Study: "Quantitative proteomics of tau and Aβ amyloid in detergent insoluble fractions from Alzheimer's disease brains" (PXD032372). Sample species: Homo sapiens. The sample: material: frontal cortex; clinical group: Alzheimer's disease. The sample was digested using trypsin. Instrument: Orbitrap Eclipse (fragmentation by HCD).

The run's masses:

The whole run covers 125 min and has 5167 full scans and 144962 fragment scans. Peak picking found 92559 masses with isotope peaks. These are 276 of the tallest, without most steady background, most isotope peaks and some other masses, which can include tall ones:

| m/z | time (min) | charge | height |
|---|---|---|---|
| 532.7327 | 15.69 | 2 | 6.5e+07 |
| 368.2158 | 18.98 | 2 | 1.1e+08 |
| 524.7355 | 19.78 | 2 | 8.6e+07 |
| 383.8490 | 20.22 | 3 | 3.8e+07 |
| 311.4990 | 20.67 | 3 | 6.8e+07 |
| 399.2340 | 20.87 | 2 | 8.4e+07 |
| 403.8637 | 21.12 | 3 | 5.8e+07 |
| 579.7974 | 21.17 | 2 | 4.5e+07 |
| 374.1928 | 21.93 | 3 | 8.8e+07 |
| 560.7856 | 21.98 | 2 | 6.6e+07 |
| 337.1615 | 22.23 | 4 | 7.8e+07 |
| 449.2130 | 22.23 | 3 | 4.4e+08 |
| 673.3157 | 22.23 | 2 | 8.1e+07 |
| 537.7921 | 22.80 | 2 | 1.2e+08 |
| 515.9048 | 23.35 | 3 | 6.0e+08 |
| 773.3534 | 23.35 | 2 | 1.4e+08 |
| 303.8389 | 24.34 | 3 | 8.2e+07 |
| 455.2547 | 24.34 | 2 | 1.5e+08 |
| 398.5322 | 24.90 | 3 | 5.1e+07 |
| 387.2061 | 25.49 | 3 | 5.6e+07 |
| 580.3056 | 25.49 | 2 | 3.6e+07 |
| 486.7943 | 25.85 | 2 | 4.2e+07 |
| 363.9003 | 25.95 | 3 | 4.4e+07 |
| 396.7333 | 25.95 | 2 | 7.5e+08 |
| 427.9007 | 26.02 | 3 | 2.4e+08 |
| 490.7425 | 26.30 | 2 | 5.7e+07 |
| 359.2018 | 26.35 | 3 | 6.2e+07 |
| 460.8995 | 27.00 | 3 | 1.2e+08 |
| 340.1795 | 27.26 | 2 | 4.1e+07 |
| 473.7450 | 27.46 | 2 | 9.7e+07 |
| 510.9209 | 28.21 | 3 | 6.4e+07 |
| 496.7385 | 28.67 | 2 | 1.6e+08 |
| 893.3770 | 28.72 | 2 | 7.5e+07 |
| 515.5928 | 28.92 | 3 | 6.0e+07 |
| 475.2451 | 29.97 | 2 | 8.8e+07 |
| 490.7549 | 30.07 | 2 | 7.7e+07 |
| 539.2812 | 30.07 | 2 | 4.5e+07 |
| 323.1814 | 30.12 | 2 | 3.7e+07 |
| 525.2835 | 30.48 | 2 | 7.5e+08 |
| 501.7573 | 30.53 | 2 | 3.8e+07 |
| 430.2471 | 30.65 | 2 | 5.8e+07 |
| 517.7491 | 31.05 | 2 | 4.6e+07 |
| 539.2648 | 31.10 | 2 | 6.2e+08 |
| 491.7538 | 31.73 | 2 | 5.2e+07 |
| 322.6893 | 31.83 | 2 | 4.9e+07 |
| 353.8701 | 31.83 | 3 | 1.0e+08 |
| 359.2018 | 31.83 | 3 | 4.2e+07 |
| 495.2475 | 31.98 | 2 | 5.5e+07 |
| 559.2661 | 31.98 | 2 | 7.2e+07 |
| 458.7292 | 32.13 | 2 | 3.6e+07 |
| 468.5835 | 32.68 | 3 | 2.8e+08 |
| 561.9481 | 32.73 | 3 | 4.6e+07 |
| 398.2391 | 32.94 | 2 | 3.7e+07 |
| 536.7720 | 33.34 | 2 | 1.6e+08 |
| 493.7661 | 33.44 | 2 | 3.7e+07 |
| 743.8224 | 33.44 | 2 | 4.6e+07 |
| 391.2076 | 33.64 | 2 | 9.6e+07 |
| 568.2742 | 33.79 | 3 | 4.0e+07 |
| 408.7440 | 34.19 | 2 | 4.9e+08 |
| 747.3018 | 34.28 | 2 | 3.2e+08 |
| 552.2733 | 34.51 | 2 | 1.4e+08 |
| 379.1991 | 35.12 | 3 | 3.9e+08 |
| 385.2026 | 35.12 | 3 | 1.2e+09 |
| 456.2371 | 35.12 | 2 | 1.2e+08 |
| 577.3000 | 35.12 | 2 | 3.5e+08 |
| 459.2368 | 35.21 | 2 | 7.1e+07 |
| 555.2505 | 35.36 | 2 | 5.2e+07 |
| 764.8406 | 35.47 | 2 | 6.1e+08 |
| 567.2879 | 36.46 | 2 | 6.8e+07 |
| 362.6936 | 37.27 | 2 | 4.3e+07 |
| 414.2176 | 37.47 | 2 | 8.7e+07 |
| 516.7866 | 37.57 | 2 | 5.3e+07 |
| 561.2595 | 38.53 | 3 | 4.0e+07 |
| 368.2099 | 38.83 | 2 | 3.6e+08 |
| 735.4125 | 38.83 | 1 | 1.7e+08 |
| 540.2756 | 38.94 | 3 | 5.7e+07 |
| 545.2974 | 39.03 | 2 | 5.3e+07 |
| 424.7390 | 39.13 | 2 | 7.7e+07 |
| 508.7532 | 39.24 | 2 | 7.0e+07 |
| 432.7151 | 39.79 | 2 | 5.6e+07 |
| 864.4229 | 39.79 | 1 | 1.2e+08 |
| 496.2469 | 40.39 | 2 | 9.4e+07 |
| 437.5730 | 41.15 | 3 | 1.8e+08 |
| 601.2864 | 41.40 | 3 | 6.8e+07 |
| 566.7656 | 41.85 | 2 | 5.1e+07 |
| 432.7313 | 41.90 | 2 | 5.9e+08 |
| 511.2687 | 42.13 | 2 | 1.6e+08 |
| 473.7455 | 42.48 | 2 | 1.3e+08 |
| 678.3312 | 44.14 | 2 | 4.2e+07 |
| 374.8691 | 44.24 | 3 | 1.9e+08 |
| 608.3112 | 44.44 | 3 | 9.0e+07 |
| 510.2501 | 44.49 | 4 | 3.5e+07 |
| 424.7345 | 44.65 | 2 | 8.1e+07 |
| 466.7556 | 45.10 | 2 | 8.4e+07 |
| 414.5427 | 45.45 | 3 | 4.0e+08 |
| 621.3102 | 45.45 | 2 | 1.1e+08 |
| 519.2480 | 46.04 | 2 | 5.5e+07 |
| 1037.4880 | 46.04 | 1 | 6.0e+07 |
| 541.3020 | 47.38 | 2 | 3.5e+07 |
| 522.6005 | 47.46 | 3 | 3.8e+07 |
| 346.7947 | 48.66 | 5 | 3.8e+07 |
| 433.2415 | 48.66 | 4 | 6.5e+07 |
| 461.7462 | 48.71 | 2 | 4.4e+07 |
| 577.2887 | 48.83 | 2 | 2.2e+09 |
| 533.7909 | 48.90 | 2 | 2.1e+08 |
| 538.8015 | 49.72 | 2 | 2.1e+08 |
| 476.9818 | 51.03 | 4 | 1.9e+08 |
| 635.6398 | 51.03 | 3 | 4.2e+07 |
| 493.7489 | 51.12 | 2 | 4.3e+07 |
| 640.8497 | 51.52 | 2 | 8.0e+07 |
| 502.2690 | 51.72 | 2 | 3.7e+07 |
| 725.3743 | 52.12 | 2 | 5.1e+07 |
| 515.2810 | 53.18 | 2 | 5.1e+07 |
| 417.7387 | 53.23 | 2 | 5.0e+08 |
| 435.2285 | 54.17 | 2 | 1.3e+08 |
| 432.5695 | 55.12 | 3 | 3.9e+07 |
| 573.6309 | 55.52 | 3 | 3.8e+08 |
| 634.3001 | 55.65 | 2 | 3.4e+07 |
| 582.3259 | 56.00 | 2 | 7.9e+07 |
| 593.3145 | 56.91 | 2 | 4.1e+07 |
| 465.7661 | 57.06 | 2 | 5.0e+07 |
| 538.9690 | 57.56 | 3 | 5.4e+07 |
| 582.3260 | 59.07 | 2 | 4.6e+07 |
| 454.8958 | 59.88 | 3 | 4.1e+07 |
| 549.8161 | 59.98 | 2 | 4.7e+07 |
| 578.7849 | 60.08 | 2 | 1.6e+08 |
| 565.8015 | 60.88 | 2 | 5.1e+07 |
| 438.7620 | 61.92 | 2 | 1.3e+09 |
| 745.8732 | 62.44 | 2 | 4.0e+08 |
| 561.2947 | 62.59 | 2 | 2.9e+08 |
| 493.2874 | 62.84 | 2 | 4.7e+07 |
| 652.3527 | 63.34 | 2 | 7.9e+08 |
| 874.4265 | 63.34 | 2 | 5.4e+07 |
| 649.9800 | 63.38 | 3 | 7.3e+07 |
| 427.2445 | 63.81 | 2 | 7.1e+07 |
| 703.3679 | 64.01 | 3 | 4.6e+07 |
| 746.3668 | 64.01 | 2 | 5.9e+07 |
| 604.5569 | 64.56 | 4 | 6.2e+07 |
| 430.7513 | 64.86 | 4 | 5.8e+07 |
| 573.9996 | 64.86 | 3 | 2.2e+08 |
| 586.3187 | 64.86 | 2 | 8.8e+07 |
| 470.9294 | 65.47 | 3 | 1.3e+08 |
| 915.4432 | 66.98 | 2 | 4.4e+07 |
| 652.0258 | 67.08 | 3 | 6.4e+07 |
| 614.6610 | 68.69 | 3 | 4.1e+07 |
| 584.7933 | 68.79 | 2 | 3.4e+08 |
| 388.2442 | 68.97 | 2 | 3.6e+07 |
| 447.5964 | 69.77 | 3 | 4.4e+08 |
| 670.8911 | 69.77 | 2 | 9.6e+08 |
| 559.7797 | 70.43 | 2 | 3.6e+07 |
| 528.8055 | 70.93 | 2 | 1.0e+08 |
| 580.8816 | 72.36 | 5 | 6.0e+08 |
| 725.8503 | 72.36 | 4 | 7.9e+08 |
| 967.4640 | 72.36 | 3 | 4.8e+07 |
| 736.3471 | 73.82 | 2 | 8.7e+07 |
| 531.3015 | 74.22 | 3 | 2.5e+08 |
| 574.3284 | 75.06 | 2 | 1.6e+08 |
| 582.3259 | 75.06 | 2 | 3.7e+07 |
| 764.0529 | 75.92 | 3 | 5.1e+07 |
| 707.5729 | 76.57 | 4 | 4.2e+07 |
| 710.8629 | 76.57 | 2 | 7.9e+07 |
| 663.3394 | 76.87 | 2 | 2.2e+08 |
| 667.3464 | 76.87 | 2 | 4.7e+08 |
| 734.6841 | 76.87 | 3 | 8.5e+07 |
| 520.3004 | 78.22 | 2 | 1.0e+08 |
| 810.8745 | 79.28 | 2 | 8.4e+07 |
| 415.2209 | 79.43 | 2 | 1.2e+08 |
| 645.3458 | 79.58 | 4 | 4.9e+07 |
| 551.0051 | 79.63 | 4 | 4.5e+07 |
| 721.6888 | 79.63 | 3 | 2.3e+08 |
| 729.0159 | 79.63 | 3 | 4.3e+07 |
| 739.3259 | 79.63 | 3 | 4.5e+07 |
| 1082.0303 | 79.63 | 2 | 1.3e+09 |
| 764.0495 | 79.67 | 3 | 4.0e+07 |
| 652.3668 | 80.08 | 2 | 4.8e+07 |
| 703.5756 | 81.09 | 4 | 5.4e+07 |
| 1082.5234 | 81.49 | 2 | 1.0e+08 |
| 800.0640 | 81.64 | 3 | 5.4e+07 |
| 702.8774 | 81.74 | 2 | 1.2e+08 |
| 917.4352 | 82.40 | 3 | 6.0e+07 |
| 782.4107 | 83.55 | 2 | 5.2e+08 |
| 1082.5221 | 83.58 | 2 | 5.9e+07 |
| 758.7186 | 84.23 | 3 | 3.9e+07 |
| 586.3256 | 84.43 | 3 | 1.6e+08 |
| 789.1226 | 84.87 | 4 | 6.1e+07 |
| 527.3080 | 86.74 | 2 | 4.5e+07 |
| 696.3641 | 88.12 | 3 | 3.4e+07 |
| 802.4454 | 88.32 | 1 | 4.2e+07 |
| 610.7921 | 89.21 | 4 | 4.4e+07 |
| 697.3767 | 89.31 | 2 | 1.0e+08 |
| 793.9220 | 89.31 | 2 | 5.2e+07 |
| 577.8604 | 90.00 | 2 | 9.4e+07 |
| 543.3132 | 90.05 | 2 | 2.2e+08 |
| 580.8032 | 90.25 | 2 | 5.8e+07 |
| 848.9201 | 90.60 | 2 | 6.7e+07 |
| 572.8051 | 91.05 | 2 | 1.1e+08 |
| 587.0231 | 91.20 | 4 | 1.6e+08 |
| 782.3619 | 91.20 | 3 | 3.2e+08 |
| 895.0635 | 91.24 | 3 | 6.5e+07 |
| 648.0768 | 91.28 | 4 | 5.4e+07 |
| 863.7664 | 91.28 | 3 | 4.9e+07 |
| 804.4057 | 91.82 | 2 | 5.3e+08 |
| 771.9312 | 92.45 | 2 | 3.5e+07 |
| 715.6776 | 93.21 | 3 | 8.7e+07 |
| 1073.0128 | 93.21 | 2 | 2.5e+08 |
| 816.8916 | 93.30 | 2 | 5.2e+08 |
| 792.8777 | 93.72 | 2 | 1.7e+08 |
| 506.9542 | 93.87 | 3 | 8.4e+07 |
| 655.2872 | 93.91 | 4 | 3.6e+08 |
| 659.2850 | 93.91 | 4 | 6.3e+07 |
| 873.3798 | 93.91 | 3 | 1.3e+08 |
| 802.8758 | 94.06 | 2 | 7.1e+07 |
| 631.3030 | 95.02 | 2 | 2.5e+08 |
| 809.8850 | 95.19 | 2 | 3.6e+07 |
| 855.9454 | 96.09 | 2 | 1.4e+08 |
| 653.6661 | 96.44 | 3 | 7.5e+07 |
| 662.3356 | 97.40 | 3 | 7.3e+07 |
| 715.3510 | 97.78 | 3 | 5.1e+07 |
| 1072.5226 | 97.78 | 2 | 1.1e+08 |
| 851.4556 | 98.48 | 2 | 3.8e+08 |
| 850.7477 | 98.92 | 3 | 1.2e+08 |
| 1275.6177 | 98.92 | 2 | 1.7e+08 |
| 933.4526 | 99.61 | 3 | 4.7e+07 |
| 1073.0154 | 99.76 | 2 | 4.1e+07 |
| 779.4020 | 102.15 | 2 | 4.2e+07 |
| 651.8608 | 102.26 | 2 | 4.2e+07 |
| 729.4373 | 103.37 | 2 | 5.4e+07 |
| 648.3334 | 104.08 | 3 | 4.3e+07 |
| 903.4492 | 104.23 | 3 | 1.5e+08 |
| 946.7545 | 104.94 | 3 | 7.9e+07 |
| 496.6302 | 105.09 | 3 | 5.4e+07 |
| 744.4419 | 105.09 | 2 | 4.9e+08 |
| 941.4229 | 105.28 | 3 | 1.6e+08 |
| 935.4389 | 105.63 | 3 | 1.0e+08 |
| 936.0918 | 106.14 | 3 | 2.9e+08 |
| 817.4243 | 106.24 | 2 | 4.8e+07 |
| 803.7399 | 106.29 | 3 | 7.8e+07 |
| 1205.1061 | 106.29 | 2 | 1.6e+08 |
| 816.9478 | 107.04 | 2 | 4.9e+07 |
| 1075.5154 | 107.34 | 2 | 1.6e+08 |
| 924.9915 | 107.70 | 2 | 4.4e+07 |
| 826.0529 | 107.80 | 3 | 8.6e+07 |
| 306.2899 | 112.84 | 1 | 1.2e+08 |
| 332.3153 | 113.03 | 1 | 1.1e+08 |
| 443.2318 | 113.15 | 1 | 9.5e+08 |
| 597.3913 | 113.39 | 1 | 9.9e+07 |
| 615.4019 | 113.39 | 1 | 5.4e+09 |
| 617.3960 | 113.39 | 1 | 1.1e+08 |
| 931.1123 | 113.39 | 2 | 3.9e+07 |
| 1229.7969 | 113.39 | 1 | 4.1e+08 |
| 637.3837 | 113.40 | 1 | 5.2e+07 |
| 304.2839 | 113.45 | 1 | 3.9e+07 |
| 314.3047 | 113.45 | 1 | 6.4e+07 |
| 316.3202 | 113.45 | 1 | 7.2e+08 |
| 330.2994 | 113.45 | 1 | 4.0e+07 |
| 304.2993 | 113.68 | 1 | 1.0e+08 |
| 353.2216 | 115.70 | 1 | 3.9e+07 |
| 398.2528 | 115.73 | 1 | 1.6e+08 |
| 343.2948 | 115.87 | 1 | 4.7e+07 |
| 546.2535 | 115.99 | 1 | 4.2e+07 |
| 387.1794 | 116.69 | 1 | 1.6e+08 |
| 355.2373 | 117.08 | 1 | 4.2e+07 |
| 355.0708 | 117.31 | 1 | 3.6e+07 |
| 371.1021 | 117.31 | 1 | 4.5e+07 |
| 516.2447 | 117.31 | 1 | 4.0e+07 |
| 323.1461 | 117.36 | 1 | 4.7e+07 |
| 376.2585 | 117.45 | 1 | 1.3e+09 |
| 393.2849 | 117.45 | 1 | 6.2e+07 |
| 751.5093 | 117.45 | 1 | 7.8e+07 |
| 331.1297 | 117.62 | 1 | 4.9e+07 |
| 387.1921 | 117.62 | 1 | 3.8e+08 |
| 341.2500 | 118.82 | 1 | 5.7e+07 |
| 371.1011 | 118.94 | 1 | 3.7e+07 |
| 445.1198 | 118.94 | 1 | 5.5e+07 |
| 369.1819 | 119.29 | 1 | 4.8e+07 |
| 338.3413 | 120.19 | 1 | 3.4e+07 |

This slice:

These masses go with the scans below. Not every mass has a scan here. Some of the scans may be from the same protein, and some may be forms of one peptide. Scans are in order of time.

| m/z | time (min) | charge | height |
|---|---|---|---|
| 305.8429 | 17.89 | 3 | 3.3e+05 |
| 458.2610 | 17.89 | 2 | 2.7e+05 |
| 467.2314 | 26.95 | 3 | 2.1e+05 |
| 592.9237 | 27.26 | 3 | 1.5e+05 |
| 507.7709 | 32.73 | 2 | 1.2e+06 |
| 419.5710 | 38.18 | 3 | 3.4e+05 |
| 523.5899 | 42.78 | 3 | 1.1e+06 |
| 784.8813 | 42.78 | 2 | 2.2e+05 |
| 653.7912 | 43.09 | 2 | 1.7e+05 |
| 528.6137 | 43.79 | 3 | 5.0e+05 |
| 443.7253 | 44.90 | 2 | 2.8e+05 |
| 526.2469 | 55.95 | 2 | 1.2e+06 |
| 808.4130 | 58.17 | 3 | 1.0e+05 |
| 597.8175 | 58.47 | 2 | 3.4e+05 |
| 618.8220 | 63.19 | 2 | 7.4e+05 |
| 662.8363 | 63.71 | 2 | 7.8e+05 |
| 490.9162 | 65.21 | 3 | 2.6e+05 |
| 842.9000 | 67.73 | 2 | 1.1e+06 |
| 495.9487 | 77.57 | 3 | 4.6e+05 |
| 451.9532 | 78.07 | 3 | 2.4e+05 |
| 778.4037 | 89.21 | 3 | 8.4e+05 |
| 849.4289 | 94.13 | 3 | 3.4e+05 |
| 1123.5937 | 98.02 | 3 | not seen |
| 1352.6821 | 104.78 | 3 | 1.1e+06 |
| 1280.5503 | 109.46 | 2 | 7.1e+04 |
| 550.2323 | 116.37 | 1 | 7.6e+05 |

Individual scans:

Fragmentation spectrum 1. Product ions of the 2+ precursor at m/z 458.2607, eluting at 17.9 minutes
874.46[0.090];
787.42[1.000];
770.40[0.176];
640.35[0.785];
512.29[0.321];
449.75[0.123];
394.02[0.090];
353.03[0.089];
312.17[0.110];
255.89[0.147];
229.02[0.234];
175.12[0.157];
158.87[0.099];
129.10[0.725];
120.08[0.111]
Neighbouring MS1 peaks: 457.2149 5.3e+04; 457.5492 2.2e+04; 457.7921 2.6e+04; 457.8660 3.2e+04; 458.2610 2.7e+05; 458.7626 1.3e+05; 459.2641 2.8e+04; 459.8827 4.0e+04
Fragment ions: y1 = 175.12, y4 = 512.29, y5 = 640.35, y6 = 787.42, y5-NH3^2 = 312.17, y6-NH3 = 770.40, p-NH3^2 = 449.75, Imm-F = 120.08
Possible peptides:
* KFQSHIR 99%

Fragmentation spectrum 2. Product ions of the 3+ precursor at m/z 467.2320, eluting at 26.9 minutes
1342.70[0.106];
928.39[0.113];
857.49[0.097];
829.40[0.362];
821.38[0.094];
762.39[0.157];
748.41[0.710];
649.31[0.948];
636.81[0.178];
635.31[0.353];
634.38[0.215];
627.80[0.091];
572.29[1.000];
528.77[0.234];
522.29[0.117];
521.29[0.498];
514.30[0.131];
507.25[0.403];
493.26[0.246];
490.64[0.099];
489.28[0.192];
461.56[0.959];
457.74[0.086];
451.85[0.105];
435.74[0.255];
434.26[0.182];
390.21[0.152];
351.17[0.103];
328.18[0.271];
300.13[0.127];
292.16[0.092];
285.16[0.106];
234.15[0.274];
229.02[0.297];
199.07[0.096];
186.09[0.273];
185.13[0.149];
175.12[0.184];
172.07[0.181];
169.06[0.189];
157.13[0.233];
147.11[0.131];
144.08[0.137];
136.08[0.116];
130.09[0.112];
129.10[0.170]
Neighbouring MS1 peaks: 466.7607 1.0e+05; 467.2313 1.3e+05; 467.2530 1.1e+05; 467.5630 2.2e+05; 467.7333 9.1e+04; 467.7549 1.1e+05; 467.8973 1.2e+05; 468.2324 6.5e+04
Fragment ions: none
Possible peptides: none found

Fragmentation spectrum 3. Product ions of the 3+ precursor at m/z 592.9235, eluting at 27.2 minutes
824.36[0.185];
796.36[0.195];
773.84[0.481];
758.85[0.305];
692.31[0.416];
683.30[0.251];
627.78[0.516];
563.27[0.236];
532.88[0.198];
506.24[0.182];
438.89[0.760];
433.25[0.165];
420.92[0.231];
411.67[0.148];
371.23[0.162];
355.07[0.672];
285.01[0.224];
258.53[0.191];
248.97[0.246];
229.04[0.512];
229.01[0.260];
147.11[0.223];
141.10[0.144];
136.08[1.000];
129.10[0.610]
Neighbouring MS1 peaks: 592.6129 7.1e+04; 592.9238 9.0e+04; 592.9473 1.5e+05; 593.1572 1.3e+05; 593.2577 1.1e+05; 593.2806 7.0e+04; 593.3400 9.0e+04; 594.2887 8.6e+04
Fragment ions: y1 = 147.11, y4 = 433.25, y9^2 = 563.27, y10^2 = 627.78, y11^2 = 692.31, y12^2 = 773.84, y13^2 = 824.36, y1-H2O = 129.10, y11-H2O^2 = 683.30, Imm-Y = 136.08
Possible peptides:
* ETYEEDREYESQAK 99%

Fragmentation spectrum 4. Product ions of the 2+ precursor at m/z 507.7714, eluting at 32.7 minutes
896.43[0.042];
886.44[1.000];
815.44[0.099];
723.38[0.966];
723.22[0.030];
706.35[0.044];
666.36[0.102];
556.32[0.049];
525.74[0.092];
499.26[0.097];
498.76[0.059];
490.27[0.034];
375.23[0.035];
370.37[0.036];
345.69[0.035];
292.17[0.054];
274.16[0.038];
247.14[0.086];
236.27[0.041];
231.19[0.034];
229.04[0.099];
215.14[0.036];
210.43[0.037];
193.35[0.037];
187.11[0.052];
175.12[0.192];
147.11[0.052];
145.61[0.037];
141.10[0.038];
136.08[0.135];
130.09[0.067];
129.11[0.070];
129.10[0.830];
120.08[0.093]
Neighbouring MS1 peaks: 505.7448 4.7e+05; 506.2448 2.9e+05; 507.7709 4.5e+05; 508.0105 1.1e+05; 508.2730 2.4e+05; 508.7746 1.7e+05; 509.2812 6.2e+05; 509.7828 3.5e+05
Fragment ions: y1 = 175.12, y3 = 375.23, y6 = 666.36, y7 = 723.38, y8 = 886.44, b2 = 292.17, y7-NH3 = 706.35, b2-H2O = 274.16, p-H2O^2 = 498.76, p-NH3^2 = 499.26, Imm-F = 120.08, Imm-R = 129.11, Imm-Y = 136.08
Possible peptides:
* KYGGSFLSR 99%

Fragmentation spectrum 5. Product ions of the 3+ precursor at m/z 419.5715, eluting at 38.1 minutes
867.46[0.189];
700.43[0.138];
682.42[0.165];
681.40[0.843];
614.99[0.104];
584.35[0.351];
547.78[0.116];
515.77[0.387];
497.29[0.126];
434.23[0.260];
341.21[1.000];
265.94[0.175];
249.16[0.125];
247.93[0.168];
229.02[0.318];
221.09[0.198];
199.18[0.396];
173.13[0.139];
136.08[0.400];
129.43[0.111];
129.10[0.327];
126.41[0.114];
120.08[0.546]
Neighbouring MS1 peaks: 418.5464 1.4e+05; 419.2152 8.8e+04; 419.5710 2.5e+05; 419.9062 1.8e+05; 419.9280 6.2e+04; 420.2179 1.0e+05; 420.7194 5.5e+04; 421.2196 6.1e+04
Fragment ions: y5 = 584.35, y6 = 681.40, y6^2 = 341.21, y8 = 867.46, y8^2 = 434.23, y9^2 = 515.77, a2 = 199.18, int. YG = 221.09, Imm-Y = 136.08
Possible peptides:
* LLYGEPPKSPR 90%

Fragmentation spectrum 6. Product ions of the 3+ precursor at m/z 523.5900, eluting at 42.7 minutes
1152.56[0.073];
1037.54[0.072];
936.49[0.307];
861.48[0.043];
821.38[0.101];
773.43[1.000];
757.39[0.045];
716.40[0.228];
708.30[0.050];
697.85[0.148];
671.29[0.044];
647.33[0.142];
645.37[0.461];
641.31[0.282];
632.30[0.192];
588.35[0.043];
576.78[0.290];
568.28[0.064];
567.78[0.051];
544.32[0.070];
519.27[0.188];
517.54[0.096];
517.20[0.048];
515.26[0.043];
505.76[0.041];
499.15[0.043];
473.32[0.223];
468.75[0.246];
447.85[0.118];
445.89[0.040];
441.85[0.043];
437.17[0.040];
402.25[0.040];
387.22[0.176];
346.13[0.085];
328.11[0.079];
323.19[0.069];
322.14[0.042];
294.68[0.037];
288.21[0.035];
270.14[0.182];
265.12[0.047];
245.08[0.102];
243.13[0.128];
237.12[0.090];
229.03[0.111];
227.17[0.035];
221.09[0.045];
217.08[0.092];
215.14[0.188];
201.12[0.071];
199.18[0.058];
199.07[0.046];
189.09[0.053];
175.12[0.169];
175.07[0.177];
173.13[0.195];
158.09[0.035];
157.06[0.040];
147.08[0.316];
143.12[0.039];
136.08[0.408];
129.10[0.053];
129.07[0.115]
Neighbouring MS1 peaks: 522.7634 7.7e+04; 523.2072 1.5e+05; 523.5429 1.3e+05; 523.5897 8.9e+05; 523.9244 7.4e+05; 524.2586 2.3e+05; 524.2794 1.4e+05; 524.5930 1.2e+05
Fragment ions: y1 = 175.12, y4 = 473.32, y5 = 588.35, y5^2 = 294.68, y6 = 645.37, y6^2 = 323.19, y7 = 716.40, y8 = 773.43, y8^2 = 387.22, y9 = 936.49, y9^2 = 468.75, y10 = 1037.54, y10^2 = 519.27, y11 = 1152.56, y11^2 = 576.78, y12^2 = 641.31, y13^2 = 697.85, b2 = 175.07, y1-NH3 = 158.09, y11-H2O^2 = 567.78, y12-H2O^2 = 632.30, b2-H2O = 157.06, b3-H2O = 270.14, a2 = 147.08, int. GA = 129.07, int. SL-CO = 173.13, int. DT-CO = 189.09, int. DT-H2O = 199.07, int. SL = 201.12, int. LE-CO = 215.14, int. DT = 217.08, int. YG = 221.09, int. TY-CO = 237.12, int. LE = 243.13, int. ED = 245.08, int. TY = 265.12, int. TYG = 322.14, int. EDT-H2O = 328.11, int. EDT = 346.13, Imm-Y = 136.08, y11-H2O^2 iso1 = 568.28
Possible peptides:
* SSLEDTYGAGDGLKR 99%

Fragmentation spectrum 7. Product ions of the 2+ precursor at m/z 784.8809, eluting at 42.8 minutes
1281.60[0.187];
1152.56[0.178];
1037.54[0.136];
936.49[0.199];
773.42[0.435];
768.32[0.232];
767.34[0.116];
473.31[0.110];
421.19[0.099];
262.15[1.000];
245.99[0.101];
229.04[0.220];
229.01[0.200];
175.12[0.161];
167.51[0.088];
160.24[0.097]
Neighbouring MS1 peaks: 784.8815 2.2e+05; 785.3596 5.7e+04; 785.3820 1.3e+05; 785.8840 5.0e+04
The same neutral mass as scan 6, in a different charge state and at about the same time. Shared peaks include scan 6's y1, y4, y8, y9, y10 and y11.
Fragment ions: y1 = 175.12, y4 = 473.31, y8 = 773.42, y9 = 936.49, y10 = 1037.54, y11 = 1152.56, y12 = 1281.60
Possible peptides:
* SSLEDTYGAGDGLKR 99%

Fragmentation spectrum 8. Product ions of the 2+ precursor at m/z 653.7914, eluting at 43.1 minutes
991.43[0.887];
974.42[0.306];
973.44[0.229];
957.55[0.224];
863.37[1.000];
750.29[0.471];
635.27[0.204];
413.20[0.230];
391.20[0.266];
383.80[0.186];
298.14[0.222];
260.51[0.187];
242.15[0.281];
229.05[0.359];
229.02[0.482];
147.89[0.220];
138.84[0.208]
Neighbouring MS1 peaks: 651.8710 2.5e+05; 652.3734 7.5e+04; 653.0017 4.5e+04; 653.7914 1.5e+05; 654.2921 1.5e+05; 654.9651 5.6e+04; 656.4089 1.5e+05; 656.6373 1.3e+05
Fragment ions: y3 = 391.20, y5 = 635.27, y6 = 750.29, y7 = 863.37, y8 = 991.43, y8-H2O = 973.44, y8-NH3 = 974.42, b3-H2O = 298.14, int. IQ = 242.15
Possible peptides:
* DSIQLDEDSER 99%

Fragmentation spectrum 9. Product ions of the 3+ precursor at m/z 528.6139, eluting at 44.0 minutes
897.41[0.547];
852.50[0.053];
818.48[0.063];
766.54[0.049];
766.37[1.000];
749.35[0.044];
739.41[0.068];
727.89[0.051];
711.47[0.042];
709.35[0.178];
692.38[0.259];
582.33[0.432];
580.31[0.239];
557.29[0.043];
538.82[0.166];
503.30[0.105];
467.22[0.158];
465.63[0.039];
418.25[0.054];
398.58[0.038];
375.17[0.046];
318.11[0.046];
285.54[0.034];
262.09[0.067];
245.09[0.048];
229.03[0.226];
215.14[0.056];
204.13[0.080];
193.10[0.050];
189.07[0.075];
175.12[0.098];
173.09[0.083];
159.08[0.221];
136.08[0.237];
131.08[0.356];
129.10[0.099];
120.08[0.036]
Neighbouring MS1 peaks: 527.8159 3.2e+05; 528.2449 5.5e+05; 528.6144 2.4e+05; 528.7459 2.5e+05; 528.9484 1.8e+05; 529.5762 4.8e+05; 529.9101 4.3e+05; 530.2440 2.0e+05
Fragment ions: y1 = 175.12, y8^2 = 418.25, y10^2 = 503.30, y11^2 = 538.82, y12^2 = 582.33, y14^2 = 692.38, y15^2 = 727.89, b8 = 749.35, y8-NH3 = 818.48, a2 = 173.09, Imm-Y = 136.08
Possible peptides:
* EAGYSAAVGVGPRPPR 90%
Another precursor seems to contribute: SAMGELYER (2+, m/z 528.24): b2 = 159.08, y3 = 467.22, y4 = 580.31, y5 = 709.35, y6 = 766.37, y7 = 897.41

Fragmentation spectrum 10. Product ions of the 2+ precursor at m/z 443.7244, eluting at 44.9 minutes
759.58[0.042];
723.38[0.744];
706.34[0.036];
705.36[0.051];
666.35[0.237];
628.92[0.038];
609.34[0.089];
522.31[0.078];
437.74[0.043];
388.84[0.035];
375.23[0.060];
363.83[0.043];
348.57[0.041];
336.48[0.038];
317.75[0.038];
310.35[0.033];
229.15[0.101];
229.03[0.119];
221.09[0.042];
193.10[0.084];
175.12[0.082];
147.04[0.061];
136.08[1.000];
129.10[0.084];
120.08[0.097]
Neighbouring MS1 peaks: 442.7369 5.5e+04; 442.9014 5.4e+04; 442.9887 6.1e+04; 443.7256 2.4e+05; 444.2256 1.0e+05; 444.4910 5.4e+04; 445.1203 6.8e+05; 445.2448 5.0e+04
Compared with scan 4, the neutral mass is about 128.09 Da lighter. Recurring here: scan 4's y1, y3, y6 and y7.
Fragment ions: y1 = 175.12, y3 = 375.23, y4 = 522.31, y5 = 609.34, y6 = 666.35, y7 = 723.38, b2 = 221.09, y7-H2O = 705.36, y7-NH3 = 706.34, a2 = 193.10, Imm-F = 120.08, Imm-Y = 136.08
Possible peptides:
* YGGSFLSR 99%

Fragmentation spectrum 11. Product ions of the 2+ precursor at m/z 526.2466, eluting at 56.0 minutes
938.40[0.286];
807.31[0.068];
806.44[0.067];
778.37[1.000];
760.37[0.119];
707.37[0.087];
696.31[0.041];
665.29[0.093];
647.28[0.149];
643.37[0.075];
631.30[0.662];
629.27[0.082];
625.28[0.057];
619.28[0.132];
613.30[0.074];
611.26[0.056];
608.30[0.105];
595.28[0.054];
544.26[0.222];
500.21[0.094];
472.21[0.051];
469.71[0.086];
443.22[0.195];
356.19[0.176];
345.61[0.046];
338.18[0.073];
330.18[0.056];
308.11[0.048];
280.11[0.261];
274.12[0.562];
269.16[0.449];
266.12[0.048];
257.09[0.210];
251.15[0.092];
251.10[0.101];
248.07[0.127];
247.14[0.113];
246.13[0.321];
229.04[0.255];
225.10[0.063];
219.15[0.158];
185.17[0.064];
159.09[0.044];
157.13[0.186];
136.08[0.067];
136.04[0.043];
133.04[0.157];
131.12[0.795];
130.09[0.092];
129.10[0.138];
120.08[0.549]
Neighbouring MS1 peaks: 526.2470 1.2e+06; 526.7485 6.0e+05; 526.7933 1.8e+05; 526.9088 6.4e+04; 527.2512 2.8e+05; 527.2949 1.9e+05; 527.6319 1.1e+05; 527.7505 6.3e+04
Fragment ions: y2 = 269.16, y3 = 356.19, y4 = 443.22, y6 = 631.30, y7 = 778.37, y8 = 938.40, y8^2 = 469.71, b2 = 274.12, y2-H2O = 251.15, y3-H2O = 338.18, y6-H2O = 613.30, y7-H2O = 760.37, a2 = 246.13, int. SH = 225.10, int. C[+57.0215]F-CO = 280.11, int. C[+57.0215]F = 308.11, Imm-F = 120.08, Imm-C(cam) = 133.04
Possible peptides:
* LC[+57.0215]FSTSSHL 99%

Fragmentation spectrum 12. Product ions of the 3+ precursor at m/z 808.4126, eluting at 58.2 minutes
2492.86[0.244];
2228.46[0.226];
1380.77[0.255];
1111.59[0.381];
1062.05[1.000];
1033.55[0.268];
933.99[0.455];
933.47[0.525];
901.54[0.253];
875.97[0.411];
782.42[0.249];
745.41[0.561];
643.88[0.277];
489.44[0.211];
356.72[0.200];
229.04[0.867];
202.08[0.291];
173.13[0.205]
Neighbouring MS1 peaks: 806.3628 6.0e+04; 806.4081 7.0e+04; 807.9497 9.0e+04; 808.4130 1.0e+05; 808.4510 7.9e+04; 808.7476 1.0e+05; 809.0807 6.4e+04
Fragment ions: y16^2 = 875.97, y17^2 = 933.47, y19^2 = 1033.55, y20^2 = 1062.05, y21^2 = 1111.59, b2 = 202.08
Possible peptides:
* NSVGSLDSTIEGSVISSPRPHQR 60%

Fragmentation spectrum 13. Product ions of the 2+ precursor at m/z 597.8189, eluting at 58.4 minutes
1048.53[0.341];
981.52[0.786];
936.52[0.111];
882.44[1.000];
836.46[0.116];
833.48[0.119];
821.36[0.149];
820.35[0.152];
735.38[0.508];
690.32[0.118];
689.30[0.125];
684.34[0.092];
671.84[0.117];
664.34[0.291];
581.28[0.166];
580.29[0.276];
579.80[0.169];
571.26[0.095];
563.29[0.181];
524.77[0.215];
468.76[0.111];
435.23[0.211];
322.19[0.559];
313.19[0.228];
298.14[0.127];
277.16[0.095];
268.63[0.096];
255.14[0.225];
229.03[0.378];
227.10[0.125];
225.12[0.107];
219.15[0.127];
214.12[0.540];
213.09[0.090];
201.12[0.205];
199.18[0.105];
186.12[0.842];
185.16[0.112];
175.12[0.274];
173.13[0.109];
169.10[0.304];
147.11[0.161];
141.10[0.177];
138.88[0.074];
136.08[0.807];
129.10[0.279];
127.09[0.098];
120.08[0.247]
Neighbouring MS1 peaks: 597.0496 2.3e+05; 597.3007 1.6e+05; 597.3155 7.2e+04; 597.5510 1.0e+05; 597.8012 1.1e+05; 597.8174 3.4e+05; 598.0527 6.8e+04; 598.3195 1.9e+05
Fragment ions: y1 = 175.12, y3 = 435.23, y5 = 563.29, y6 = 664.34, y7 = 735.38, y8 = 882.44, y9 = 981.52, b2 = 214.12, b3 = 313.19, y2-NH3 = 255.14, a2 = 186.12, Imm-F = 120.08, Imm-Y = 136.08
Possible peptides:
* NVVFATGAYPR 99%

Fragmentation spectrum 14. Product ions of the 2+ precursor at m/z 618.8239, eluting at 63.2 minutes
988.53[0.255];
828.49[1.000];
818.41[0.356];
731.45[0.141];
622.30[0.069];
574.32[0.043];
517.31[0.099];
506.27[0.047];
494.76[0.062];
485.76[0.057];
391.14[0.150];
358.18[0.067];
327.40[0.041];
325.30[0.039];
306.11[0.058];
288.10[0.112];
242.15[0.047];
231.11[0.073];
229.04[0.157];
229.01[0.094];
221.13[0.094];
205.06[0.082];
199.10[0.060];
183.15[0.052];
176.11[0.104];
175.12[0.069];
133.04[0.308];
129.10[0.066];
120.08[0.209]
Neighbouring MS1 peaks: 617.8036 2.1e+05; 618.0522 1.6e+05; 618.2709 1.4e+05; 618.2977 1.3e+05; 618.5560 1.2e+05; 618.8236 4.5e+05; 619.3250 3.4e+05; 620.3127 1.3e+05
Fragment ions: y1 = 175.12, y5 = 517.31, y7 = 731.45, y8 = 828.49, y9 = 988.53, y9^2 = 494.76, y9-H2O^2 = 485.76, b2-H2O = 231.11, b3-H2O = 391.14, a2 = 221.13, Imm-F = 120.08, Imm-C(cam) = 133.04
Possible peptides:
* FTC[+57.0215]PLTGATLR 99%

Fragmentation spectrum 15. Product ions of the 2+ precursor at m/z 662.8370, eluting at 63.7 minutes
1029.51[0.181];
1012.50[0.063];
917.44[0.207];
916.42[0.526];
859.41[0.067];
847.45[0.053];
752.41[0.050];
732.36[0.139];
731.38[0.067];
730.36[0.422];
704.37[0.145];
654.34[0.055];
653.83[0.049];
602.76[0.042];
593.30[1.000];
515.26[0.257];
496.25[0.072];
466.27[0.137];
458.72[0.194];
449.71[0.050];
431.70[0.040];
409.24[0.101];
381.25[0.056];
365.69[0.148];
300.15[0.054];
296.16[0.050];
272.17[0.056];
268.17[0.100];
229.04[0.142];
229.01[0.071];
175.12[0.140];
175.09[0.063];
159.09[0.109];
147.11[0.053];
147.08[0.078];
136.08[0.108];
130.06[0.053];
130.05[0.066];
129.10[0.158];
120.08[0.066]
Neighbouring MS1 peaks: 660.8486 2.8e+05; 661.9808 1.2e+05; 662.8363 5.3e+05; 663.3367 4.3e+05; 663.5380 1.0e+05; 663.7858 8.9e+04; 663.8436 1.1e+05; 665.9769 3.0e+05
Fragment ions: y1 = 175.12, y4 = 496.25, y5 = 593.30, y6 = 730.36, y6^2 = 365.69, y7 = 859.41, y8 = 916.42, y8^2 = 458.72, y9 = 1029.51, y9^2 = 515.26, b3 = 296.16, b4 = 409.24, b5 = 466.27, b7 = 732.36, y8-H2O^2 = 449.71, y9-NH3 = 1012.50, a3 = 268.17, a4 = 381.25, a7 = 704.37, p-H2O^2 = 653.83, int. LGE = 300.15, Imm-F = 120.08
Possible peptides:
* [-17.0265]-QAILGEHPSSFR 99%

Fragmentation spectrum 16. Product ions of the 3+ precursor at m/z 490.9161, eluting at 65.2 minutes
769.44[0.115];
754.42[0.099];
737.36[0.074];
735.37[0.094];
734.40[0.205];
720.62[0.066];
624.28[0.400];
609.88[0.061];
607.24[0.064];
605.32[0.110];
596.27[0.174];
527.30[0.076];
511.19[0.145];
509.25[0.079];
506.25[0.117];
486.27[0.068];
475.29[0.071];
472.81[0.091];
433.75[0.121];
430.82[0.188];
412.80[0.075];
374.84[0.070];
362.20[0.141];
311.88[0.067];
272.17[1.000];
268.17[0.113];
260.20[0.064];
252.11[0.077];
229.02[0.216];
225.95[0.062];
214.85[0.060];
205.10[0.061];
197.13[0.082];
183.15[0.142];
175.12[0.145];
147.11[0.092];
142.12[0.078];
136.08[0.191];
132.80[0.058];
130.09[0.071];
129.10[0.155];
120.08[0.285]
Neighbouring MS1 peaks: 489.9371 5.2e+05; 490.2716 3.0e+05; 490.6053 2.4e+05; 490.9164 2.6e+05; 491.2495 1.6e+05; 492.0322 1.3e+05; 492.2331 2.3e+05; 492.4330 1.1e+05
Fragment ions: y1 = 175.12, y2 = 272.17, y4 = 486.27, b2 = 252.11, b5 = 511.19, b6 = 624.28, b7 = 737.36, int. IITF = 475.29, Imm-F = 120.08
Possible peptides:
* HNSDGIITFVDPR 99%

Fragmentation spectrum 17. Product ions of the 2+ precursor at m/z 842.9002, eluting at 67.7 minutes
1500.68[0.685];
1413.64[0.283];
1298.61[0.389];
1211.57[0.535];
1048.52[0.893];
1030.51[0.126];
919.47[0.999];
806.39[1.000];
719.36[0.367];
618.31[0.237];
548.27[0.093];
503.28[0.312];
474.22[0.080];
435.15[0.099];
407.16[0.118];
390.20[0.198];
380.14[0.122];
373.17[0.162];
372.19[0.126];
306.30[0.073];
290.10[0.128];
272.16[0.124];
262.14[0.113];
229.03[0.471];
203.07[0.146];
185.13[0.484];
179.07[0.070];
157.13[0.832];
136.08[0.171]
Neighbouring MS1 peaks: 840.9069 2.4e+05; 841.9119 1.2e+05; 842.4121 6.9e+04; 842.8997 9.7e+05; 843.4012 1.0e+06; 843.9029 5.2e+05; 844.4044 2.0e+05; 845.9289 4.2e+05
Fragment ions: y2 = 262.14, y3 = 390.20, y4 = 503.28, y5 = 618.31, y6 = 719.36, y7 = 806.39, y8 = 919.47, y9 = 1048.52, y10 = 1211.57, y11 = 1298.61, y12 = 1413.64, y13 = 1500.68, b2 = 185.13, b3 = 272.16, b5 = 474.22, y3-H2O = 372.19, y3-NH3 = 373.17, y9-H2O = 1030.51, a2 = 157.13, int. SD = 203.07, int. SDS = 290.10, Imm-Y = 136.08
Possible peptides:
* ALSDSYELSTDLQDK 99%

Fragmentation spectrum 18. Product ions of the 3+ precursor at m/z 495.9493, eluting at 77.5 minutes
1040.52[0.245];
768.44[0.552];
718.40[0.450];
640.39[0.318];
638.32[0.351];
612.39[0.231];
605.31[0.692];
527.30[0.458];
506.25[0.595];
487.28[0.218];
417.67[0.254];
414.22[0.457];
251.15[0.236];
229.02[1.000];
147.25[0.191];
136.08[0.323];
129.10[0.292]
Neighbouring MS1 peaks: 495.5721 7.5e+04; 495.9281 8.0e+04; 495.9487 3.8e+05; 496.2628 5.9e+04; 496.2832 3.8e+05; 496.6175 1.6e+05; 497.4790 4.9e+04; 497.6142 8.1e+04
Fragment ions: y4 = 506.25, y5 = 605.31, y6 = 718.40, b3 = 414.22, b4 = 527.30, b6 = 768.44, y1-H2O = 129.10, int. LH = 251.15, Imm-Y = 136.08
Possible peptides:
* YLHLLQIVETEK 90%

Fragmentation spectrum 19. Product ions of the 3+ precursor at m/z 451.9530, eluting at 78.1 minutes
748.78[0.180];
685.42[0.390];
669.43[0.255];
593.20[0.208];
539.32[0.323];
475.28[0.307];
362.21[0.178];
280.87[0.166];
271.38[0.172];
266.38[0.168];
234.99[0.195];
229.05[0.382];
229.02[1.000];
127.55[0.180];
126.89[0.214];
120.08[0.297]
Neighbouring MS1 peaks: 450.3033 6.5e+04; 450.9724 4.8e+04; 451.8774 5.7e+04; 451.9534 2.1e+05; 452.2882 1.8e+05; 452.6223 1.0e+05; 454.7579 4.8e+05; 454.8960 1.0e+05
Fragment ions: y4 = 362.21, y5 = 475.28, y7 = 685.42, b6 = 669.43, b5-NH3 = 539.32
Possible peptides:
* KLSLNIPIITGGK 90%

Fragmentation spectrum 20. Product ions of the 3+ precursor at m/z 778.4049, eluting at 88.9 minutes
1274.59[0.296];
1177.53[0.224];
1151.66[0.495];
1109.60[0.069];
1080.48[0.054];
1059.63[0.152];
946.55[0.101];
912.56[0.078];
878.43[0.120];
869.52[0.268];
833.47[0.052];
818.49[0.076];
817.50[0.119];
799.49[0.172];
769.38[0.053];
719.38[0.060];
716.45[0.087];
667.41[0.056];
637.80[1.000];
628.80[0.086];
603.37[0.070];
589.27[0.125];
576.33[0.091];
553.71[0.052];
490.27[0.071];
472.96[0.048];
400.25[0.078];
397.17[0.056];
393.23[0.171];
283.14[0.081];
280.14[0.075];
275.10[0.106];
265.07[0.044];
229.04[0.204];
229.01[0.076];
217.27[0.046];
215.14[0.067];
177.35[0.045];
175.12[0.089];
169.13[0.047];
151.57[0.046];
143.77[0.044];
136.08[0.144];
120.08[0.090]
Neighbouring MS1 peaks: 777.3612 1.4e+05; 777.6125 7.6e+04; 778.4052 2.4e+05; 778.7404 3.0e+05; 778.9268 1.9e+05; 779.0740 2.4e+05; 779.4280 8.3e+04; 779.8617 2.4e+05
Fragment ions: y1 = 175.12, y8 = 878.43, y10 = 1080.48, y11 = 1177.53, y11^2 = 589.27, y12 = 1274.59, y12^2 = 637.80, b3 = 280.14, b4 = 393.23, b5 = 490.27, b6 = 603.37, b7 = 716.45, b8 = 817.50, b10 = 1059.63, y12-H2O^2 = 628.80, b8-H2O = 799.49, b8-H2O^2 = 400.25, b9-H2O = 912.56, int. LT = 215.14, int. PLLTIE = 667.41
Possible peptides:
* AAHLPLLTIEPPSDSSVDLSDR 99%

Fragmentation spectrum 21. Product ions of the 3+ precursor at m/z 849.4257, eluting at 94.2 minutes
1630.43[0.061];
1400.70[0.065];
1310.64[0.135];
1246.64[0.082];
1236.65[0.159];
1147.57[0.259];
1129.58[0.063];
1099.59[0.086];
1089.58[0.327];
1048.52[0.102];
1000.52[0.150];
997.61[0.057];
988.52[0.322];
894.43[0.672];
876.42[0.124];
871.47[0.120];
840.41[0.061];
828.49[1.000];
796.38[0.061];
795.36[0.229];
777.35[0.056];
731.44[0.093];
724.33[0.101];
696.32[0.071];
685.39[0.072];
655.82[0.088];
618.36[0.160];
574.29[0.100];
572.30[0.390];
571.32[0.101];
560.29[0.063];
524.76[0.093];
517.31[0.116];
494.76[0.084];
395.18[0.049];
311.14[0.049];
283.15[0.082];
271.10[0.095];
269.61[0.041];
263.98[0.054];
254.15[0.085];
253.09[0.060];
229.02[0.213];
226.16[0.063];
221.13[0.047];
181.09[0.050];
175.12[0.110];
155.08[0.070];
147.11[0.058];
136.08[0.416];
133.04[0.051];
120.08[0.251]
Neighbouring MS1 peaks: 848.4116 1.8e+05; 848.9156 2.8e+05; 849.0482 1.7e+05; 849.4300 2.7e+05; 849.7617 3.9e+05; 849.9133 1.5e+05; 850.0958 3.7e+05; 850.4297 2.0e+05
Compared with scan 14, this peptide measures about 1309.62 Da heavier. Recurring here: that scan's y1, y5, y7, y8, y9 and y9^2.
Fragment ions: y1 = 175.12, y5 = 517.31, y6 = 618.36, y7 = 731.44, y8 = 828.49, y9 = 988.52, y9^2 = 494.76, y10 = 1089.58, y11 = 1236.65, b7 = 724.33, b8 = 795.36, b9 = 894.43, b11 = 1048.52, b11^2 = 524.76, b12 = 1147.57, b12^2 = 574.29, b13 = 1310.64, b13^2 = 655.82, b8-H2O = 777.35, b9-H2O = 876.42, b12-H2O = 1129.58, int. PG = 155.08, int. VPG = 254.15, int. YF-CO = 283.15, int. YF = 311.14, Imm-F = 120.08, Imm-C(cam) = 133.04, Imm-Y = 136.08
Possible peptides:
* EEGSAHLAVPGVYFTC[+57.0215]PLTGATLR 99%

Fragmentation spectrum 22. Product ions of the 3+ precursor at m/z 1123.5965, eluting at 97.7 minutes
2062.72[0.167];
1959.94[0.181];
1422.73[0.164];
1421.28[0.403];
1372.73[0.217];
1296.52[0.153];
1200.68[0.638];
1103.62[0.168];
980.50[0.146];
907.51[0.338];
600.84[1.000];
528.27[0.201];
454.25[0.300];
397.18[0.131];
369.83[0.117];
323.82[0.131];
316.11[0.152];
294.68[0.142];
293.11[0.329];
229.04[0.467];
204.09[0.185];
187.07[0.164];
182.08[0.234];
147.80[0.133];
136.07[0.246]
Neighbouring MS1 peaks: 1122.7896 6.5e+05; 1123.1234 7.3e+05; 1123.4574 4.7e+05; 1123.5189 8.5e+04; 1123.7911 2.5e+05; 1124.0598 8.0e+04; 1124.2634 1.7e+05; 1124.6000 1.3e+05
Fragment ions: y9 = 907.51, y9^2 = 454.25, y11 = 1103.62, y12 = 1200.68, y12^2 = 600.84, y26^2 = 1372.73, y27^2 = 1421.28, b5 = 528.27
Possible peptides:
* LPSTEPPPQGRPEFWAPAPLPPVPPPVPSGTR 60%

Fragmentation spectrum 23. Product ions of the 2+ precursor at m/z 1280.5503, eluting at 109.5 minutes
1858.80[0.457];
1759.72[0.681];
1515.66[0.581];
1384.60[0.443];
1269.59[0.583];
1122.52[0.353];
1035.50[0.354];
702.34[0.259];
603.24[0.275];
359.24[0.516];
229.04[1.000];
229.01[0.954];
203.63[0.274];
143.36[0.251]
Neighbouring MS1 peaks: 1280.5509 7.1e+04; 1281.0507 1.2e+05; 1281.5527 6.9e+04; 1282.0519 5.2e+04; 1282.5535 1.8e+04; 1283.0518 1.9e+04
Fragment ions: y3 = 359.24, y10 = 1122.52, y11 = 1269.59, y12 = 1384.60, y13 = 1515.66, y15 = 1759.72, y16 = 1858.80, b5 = 603.24
Possible peptides:
* DVLDC[+57.0215]VVDEMDFSSMDLDDALR 90%

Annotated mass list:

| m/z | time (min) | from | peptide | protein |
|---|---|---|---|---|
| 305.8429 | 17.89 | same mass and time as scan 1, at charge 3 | KFQSHIR | IQSEC2 |
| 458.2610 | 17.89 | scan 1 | KFQSHIR | IQSEC2 |
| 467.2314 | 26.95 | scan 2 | unknown | - |
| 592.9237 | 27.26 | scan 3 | ETYEEDREYESQAK | HNRNPLL |
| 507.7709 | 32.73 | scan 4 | KYGGSFLSR | IQSEC2 |
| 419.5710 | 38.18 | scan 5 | LLYGEPPKSPR | RASGRF1 |
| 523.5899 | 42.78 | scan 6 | SSLEDTYGAGDGLKR | IQSEC2 |
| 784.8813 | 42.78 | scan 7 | SSLEDTYGAGDGLKR | IQSEC2 |
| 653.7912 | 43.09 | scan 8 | DSIQLDEDSER | CAND2 |
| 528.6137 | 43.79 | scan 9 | EAGYSAAVGVGPRPPR | IQSEC2 |
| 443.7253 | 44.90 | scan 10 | YGGSFLSR | IQSEC2 |
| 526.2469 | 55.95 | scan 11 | LC[+57.0215]FSTSSHL | HNRNPLL |
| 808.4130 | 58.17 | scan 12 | NSVGSLDSTIEGSVISSPRPHQR (uncertain) | IQSEC2, if the peptide is right |
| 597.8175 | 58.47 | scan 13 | NVVFATGAYPR | GABRB3 |
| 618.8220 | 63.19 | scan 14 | FTC[+57.0215]PLTGATLR | UBXN6 |
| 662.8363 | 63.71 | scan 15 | [-17.0265]-QAILGEHPSSFR | HNRNPLL |
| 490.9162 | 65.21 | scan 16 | HNSDGIITFVDPR | ARNT2 |
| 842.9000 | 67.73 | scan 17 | ALSDSYELSTDLQDK | IQSEC2 |
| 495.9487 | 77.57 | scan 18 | YLHLLQIVETEK | RASGRF1 |
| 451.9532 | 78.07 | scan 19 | KLSLNIPIITGGK | RASGRF1 |
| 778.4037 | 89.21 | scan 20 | AAHLPLLTIEPPSDSSVDLSDR | IQSEC2 |
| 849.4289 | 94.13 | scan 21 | EEGSAHLAVPGVYFTC[+57.0215]PLTGATLR | UBXN6 |
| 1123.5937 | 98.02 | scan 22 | LPSTEPPPQGRPEFWAPAPLPPVPPPVPSGTR (uncertain) | IQSEC2, if the peptide is right |
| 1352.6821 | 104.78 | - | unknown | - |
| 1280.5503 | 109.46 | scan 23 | DVLDC[+57.0215]VVDEMDFSSMDLDDALR | IQSEC2 |
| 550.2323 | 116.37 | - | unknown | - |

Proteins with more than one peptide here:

- Scans 1, 4, 6, 7, 9, 10, 17, 20 and 23: 8 peptides of IQ motif and SEC7 domain-containing protein 2 (IQSEC2, Q5JU85). These scans cover residues 185-200, 318-332, 340-348, 588-609, 817-845 and 1123-1137 of its 1488 residues. Scans 12 and 22 may belong here too.
- Scans 3, 11 and 15: 3 peptides of Heterogeneous nuclear ribonucleoprotein L-like (HNRNPLL, Q8WVV9). These scans cover residues 10-23, 276-287 and 534-542 of its 542 residues.
- Scans 5, 18 and 19: 3 peptides of Ras-specific guanine nucleotide-releasing factor 1 (RASGRF1, Q13972). These scans cover residues 143-154, 722-732 and 756-768 of its 1273 residues.
- Scans 14 and 21: 2 peptides of UBX domain-containing protein 6 (UBXN6, Q9BZV1). These scans cover residues 110-133 of its 441 residues.